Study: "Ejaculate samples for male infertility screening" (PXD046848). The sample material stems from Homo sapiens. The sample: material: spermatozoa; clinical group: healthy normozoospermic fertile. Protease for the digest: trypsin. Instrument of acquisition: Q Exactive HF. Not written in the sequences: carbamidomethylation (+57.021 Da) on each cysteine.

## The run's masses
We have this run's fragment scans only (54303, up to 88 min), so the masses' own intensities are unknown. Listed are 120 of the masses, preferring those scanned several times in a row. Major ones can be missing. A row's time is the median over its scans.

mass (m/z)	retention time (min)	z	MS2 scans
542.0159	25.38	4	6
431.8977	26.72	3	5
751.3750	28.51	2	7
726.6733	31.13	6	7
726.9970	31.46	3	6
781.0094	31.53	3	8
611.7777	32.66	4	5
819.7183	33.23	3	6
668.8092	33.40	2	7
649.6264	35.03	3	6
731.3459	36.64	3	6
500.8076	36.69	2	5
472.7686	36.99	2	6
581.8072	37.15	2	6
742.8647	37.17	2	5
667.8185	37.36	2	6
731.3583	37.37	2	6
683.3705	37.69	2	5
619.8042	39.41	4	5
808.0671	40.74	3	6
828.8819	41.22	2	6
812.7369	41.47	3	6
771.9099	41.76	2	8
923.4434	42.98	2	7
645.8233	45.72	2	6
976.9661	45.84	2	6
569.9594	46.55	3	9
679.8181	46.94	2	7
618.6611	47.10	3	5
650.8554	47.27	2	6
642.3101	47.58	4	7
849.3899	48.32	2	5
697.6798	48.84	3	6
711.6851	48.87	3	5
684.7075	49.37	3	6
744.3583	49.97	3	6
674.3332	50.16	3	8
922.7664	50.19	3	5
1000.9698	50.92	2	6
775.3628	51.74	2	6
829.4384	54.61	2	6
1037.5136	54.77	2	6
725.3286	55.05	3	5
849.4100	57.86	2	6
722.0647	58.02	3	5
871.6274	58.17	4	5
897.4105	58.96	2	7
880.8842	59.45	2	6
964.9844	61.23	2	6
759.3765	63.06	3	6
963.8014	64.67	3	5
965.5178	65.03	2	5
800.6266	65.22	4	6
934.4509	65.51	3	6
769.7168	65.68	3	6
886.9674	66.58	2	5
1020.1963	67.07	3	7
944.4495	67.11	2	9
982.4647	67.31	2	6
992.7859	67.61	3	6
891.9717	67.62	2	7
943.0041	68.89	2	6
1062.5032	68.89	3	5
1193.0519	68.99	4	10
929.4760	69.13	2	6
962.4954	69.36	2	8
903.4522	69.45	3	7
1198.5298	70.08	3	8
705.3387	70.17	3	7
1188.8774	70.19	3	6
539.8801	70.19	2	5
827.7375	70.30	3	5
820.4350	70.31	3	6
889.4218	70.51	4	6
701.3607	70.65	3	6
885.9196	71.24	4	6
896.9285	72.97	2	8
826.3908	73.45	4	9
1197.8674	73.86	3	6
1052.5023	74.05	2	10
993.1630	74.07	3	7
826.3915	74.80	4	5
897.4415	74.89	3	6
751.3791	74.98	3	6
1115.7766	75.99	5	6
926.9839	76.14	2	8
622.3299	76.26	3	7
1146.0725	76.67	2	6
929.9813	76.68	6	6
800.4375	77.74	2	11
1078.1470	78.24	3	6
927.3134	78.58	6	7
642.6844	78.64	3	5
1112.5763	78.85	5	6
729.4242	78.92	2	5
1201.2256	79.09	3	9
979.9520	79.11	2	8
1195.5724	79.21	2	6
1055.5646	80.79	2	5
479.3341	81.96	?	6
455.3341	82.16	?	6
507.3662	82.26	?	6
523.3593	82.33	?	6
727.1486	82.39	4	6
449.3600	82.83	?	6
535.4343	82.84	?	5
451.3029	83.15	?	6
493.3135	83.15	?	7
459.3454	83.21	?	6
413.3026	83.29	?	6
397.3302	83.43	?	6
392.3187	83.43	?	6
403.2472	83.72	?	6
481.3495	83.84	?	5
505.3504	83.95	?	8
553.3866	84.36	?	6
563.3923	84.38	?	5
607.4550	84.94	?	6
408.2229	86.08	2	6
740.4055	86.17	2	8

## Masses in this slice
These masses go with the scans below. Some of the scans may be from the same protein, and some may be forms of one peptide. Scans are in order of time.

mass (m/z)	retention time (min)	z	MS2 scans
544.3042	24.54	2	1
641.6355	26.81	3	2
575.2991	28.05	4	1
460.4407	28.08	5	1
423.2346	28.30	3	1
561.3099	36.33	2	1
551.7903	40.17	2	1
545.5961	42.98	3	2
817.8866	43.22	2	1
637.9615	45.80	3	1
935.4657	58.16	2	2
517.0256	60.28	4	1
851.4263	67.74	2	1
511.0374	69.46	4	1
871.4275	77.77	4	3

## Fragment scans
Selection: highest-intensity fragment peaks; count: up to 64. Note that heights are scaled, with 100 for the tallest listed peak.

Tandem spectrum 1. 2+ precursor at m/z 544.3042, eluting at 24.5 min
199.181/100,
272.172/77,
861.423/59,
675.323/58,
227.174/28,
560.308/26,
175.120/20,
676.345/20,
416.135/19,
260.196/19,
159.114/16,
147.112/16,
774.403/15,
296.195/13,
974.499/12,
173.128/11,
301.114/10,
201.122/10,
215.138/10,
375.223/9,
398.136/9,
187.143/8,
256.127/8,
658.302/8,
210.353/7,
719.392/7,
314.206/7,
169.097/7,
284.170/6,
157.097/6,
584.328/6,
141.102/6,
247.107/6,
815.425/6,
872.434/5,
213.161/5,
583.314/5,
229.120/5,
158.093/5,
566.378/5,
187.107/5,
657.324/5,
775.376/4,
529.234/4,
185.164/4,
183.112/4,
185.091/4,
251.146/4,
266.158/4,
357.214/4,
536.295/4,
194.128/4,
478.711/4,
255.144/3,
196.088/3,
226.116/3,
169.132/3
Best match: ILSVN(deam)GQDLK [0.98]
Ion assignments:
y1	147.112
y2	260.196
y3	375.223
y5	560.308
y6	675.323
y7	774.403
y8	861.423
y9	974.499
b2	227.174
b3	314.206
y3-H2O	357.214
y6-H2O	657.324
y6-NH3	658.302
b3-H2O	296.195
a2	199.181
int SV-CO	159.114
int SV-H2O	169.097
int LS-CO	173.128
int LS-H2O	183.112
int SV	187.107
int LS	201.122
int DL	229.120
int N(deam)GQ	301.114

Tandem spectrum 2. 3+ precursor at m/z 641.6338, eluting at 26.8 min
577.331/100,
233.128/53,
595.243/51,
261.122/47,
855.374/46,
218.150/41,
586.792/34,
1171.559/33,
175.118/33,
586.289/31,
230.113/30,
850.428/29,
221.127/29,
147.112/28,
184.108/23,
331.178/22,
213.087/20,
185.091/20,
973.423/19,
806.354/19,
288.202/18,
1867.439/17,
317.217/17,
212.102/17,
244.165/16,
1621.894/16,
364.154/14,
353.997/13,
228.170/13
Best match: AGTFDPYPSHSADPYVAK [0.90]
Ion assignments:
y1	147.112
y2	218.150
y3	317.217
y5	577.331
y8	850.428
y11++	586.289
b3	230.113
b3-H2O	212.102
int PSHSAD	595.243
y11++ M+1	586.792

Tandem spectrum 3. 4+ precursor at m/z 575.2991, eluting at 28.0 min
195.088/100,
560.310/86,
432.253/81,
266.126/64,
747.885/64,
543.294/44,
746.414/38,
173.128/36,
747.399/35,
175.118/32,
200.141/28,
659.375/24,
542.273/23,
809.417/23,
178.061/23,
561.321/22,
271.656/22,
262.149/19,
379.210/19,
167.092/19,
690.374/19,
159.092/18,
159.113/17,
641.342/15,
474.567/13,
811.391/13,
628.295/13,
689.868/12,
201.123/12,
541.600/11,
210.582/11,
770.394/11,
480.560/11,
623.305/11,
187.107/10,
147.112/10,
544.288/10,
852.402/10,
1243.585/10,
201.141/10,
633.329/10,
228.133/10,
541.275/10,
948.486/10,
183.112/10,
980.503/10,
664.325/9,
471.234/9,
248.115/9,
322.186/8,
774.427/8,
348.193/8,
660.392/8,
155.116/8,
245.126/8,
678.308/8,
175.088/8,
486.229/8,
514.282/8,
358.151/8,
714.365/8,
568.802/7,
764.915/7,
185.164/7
Best match: GHALYVEPHGHGPSLSVQGLSR [0.99]
Ion assignments:
y1	175.118
y2	262.149
y4	432.253
y5	560.310
y6	659.375
y7	746.414
y15++	764.915
b2	195.088
b3	266.126
b4	379.210
b5	542.273
b6	641.342
b7	770.394
b12++	628.295
b14+++	480.560
y2-NH3	245.126
y5-NH3	543.294
y5-H2O++	271.656
b3-H2O	248.115
b16-H2O++	811.391
a2	167.092
int SV-CO	159.113
int SL-CO	173.128
int SL-H2O	183.112
int SV	187.107
int VQ-CO	200.141
int SL	201.123
int VQ	228.133
int HAL	322.186
int ALY	348.193

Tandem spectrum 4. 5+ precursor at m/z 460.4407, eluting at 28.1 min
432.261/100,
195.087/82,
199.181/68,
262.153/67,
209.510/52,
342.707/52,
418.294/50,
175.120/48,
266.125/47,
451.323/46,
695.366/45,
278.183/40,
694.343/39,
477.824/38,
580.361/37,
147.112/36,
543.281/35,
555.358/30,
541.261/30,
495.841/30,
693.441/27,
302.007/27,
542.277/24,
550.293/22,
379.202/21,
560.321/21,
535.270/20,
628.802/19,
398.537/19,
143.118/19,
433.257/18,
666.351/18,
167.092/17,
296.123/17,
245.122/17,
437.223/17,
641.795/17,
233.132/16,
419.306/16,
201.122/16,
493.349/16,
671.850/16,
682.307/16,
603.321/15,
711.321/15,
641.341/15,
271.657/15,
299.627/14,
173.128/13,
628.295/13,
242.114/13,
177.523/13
The same neutral mass as scan 3, at another charge and at about the same time. Shared peaks include that scan's b4, b5, b6, b12++, y1, y2, y4 and y5.
Best match: GHALYVEPHGHGPSLSVQGLSR [0.90]
Ion assignments:
y1	175.120
y2	262.153
y4	432.261
y5	560.321
b2	195.087
b3	266.125
b4	379.202
b5	542.277
b6	641.341
b12++	628.295
y2-NH3	245.122
y5-NH3	543.281
y5-H2O++	271.657
a2	167.092
int GPS	242.114
b12++ M+1	628.802

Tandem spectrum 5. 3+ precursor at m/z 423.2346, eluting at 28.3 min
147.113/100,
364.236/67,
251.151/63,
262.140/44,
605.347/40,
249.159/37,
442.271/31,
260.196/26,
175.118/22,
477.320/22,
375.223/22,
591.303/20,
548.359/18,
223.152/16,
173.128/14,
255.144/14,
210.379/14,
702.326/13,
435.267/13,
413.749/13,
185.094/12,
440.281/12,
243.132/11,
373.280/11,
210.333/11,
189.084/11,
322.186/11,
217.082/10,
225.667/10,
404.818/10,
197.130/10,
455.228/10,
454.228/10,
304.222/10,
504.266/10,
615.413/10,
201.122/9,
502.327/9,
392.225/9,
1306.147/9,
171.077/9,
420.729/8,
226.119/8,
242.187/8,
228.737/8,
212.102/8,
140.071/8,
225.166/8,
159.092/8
Best match: LHLLAESEIDK [0.99]
Ion assignments:
y1	147.113
y2	262.140
y3	375.223
y4	504.266
y5	591.303
b2	251.151
b3	364.236
b4	477.320
b5	548.359
y6-H2O	702.326
a2	223.152
int ES	217.082

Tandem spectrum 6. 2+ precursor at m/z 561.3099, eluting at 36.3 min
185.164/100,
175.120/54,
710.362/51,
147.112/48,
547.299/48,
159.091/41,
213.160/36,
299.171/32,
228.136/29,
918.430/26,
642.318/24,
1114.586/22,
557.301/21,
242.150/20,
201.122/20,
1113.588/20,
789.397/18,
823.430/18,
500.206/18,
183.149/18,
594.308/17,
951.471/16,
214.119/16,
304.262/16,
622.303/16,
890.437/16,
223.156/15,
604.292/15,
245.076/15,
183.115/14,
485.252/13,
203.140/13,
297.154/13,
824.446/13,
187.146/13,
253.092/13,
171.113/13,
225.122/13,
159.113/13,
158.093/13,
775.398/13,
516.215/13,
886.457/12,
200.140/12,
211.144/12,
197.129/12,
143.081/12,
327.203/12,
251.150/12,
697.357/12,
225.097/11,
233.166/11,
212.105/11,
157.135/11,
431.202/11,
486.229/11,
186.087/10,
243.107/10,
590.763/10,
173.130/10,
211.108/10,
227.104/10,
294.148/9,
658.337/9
Best match: LGQIYPFQR [0.98]
Ion assignments:
y1	175.120
y4	547.299
y5	710.362
b2	171.113
b3	299.171
y1-NH3	158.093
b5-H2O	557.301

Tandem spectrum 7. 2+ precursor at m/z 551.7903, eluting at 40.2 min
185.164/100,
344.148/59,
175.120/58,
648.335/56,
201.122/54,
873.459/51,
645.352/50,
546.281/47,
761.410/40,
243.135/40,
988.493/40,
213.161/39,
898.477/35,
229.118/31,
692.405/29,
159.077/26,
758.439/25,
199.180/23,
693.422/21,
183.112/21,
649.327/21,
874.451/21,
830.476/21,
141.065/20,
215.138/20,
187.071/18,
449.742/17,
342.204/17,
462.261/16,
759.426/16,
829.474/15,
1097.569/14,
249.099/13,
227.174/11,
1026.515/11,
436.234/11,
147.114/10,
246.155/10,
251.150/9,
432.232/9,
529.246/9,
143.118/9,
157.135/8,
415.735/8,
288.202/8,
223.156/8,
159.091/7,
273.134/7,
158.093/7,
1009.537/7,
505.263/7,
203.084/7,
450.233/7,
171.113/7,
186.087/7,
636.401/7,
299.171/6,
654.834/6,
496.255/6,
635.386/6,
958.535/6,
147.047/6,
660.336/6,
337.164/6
Best match: LDDLVNWAR at M+1 [0.90]
Ion assignments:
y1	175.120
y2	246.155
y3	432.232
y4	546.281
y5	645.352
y6	758.439
y7	873.459
y8	988.493
b2	229.118
b3	344.148
y1-NH3	158.093
y4-NH3	529.246
a2	201.122
imm W	159.091

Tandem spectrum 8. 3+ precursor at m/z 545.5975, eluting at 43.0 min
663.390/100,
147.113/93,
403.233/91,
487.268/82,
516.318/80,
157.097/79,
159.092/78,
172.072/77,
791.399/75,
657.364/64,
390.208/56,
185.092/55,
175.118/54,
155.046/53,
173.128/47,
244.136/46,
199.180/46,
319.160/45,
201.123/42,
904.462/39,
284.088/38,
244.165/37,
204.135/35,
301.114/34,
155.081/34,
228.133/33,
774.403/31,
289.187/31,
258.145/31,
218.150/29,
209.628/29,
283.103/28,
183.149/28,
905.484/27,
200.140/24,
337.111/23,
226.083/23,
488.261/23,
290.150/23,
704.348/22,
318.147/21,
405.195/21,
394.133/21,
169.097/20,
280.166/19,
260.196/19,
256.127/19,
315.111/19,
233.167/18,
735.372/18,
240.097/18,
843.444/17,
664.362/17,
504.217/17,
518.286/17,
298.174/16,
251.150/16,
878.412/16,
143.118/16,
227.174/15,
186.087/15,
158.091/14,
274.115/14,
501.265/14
Best match: GGLSCPGYWLGPGASR [0.90]
Ion assignments:
y1	175.118
y4	390.208
y5	487.268
y5++	244.136
y7	657.364
y8	843.444
b3	228.133
y1-NH3	158.091
a3	200.140
int GLS	258.145
int CPG	315.111
int PGY	318.147
imm W	159.092

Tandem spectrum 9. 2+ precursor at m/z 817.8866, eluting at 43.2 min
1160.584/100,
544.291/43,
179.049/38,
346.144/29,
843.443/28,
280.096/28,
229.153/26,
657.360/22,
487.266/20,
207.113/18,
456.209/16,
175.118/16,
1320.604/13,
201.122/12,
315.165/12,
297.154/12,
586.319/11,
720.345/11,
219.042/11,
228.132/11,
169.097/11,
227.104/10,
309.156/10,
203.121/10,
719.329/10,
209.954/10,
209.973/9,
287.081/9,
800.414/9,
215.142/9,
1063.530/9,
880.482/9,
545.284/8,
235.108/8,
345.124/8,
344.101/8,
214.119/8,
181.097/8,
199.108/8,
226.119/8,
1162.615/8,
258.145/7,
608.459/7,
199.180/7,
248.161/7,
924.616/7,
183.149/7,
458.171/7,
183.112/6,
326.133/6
Same neutral mass as scan 8, in a different charge state and at about the same time. Shared peaks include that scan's b3, y1, y5, y7 and y8.
Best match: GGLSCPGYWLGPGASR [0.90]
Ion assignments:
y1	175.118
y5	487.266
y6	544.291
y7	657.360
y8	843.443
y10	1063.530
y11	1160.584
y12	1320.604
b3	228.132
b4	315.165
b4-H2O	297.154
int PGA	226.119
int GLS	258.145
int SCP	345.124

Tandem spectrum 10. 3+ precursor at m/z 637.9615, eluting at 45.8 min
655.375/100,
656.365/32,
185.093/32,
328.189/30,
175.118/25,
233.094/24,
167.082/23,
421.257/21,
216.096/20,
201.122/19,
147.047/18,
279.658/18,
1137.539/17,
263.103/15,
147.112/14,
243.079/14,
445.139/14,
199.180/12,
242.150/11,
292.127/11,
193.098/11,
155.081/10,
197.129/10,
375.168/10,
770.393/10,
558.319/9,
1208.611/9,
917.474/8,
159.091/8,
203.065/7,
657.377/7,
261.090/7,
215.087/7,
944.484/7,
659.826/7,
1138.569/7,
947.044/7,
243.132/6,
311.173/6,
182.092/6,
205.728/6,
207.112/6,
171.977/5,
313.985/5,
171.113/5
Best match: EMSDLQAGYFDPHFVR [0.99]
Ion assignments:
y1	175.118
y3	421.257
y4	558.319
y4++	279.658
y5	655.375
y5++	328.189
y6	770.393
y7	917.474
y9	1137.539
b2	261.090
y11-H2O++	659.826
b2-H2O	243.079
b4-H2O	445.139
a2	233.094
int SD	203.065
int LQ	242.150
int FD	263.103
int AGY	292.127

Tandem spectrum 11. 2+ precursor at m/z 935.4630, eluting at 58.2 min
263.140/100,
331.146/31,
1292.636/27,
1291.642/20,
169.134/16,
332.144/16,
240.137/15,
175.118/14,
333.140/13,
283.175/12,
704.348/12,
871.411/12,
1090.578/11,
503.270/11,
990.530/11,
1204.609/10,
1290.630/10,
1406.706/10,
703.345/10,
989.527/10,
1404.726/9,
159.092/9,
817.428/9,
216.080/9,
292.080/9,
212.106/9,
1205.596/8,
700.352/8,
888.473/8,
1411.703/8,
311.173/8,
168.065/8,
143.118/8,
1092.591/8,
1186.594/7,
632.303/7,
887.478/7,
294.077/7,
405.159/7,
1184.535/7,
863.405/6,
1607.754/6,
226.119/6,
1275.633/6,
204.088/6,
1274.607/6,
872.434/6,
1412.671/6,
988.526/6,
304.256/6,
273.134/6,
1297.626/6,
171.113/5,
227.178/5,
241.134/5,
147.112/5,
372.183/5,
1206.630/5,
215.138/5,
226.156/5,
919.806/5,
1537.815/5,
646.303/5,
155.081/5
Best match: KPCGLGSYYGTIGGPVPF [0.85]; else something else [0.15]
Ion assignments:
y2	263.140
b2	226.156
b7	700.352
b8	863.405
b11	1184.535
b12	1297.626
y10-H2O	989.527
int GGP	212.106
int GGPV	311.173
int CGL	331.146
y10-H2O M+1	990.530

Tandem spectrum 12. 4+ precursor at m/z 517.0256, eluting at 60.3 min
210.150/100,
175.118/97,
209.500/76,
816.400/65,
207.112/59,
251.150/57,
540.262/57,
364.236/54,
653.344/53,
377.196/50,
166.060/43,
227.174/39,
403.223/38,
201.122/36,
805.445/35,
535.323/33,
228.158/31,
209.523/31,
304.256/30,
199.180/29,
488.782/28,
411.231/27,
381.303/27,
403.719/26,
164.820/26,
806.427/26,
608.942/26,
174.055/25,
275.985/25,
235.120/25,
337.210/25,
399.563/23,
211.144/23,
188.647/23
Best match: LHLLAESEIDKYLYAMR [0.90]
Ion assignments:
y1	175.118
y3	377.196
y4	540.262
y5	653.344
y6	816.400
b2	251.150
b3	364.236

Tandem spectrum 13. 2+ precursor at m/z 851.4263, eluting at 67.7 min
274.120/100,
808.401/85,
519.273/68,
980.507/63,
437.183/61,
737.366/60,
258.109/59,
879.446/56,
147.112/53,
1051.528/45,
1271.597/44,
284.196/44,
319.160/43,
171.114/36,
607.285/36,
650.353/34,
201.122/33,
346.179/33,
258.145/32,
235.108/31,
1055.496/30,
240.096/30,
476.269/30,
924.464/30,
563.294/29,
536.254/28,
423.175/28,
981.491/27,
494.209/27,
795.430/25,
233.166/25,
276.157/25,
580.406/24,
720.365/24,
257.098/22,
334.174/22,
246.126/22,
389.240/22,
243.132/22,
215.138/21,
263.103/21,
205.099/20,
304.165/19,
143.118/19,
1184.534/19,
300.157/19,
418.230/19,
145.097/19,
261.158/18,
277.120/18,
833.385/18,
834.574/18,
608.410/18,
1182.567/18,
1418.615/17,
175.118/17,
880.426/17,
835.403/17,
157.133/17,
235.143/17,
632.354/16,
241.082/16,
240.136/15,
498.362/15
Best match: IGLFSEMEYITVGDK [0.99]
Ion assignments:
y1	147.112
y3	319.160
y4	418.230
y5	519.273
y6	632.354
y7	795.430
y8	924.464
y9	1055.496
y10	1184.534
y11	1271.597
b2	171.114
b3	284.196
a2	143.118
int TVG	258.145
Apparently also in the isolation window: LCYVALDFEQEMATAASSSSLEK (3+, m/z 850.73): b2 274.120, y3 389.240, b3 437.183, y4 476.269, b4 536.254, b5 607.285, y7 737.366, y8 808.401, b7 835.403, y11 1051.528, y12 1182.567

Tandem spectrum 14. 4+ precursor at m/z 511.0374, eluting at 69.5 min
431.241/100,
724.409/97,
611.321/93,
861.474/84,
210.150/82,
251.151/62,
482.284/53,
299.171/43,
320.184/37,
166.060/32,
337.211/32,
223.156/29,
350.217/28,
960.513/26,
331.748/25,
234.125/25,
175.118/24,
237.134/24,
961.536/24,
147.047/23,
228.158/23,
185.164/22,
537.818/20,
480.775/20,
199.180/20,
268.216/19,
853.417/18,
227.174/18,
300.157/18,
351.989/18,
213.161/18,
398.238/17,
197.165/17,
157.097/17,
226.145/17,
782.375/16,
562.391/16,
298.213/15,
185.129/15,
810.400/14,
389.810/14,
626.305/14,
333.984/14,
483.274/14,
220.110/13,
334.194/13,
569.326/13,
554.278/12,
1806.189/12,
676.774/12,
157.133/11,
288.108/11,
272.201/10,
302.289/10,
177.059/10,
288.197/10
Best match: GVLHM(ox)LDALLVHIEGHLR at M+2 [0.95]
Ion assignments:
y1	175.118
y4	482.284
y5	611.321
y6	724.409
y7	861.474
y7++	431.241
y8++	480.775
b2	157.097
b5	554.278
b7	782.375
b8	853.417
int ALL	298.213
int LDA	300.157
int VLH	350.217

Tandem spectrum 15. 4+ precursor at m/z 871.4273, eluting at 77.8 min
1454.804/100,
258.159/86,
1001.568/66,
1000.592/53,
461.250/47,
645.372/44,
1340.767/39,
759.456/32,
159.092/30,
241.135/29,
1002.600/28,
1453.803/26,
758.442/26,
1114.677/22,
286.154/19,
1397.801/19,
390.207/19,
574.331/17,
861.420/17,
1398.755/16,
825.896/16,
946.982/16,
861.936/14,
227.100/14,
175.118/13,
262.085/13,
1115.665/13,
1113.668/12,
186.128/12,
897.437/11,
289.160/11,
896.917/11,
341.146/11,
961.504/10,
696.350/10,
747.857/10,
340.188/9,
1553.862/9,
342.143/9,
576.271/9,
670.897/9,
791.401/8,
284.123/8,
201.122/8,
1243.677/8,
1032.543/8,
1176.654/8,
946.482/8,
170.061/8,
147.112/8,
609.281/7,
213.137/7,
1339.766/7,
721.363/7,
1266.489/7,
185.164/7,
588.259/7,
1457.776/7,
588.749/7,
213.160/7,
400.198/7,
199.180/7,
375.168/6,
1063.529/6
Best match: NM(ox)ITGTSQADCAVLIVAAGVGEFEAGISKN(deam)GQTR [0.90]
Ion assignments:
y1	175.118
y4	461.250
y5	576.271
y7	791.401
y9	961.504
y10	1032.543
y14++	747.857
y16++	825.896
y17++	861.420
y19++	946.482
b2	262.085
b3	375.168
b12	1266.489
y2-H2O	258.159
y19++ M+1	946.982

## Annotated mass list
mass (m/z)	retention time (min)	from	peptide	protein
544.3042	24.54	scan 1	ILSVN(deam)GQDLK	SYNJ2BP
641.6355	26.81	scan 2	AGTFDPYPSHSADPYVAK	CFAP96
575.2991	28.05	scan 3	GHALYVEPHGHGPSLSVQGLSR	SLC39A3
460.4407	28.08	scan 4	GHALYVEPHGHGPSLSVQGLSR	SLC39A3
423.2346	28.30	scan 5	LHLLAESEIDK	HK1
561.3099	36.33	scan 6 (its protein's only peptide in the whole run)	LGQIYPFQR	PLPP1 (rests on one peptide)
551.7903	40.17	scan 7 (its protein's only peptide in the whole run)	LDDLVNWAR at M+1	NDUFS7 (rests on one peptide)
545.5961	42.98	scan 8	GGLSCPGYWLGPGASR	TMEM89
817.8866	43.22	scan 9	GGLSCPGYWLGPGASR	TMEM89
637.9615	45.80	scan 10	EMSDLQAGYFDPHFVR	CFAP96
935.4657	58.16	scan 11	KPCGLGSYYGTIGGPVPF	CFAP96
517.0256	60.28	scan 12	LHLLAESEIDKYLYAMR	HK1
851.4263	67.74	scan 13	IGLFSEMEYITVGDK	CFAP96
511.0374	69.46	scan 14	GVLHM(ox)LDALLVHIEGHLR at M+2	TMEM89
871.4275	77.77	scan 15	NM(ox)ITGTSQADCAVLIVAAGVGEFEAGISKN(deam)GQTR	EEF1A1 (or a close relative)

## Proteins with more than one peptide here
- Scans 2, 10, 11 and 13: 4 peptides of Cilia-and flagella-associated protein 96 (CFAP96, A7E2U8). These scans cover residues 13-27, 53-68, 106-123 and 244-261 of its 309 residues.
- Scans 5 and 12: 2 peptides of Isoform 3 of Hexokinase-1 (HK1, P19367-3). These scans cover residues 18-34 of its 921 residues.
- Scans 8, 9 and 14: 2 peptides of Transmembrane protein 89 (TMEM89, A2RUT3). These scans cover residues 50-65 and 124-141 of its 159 residues.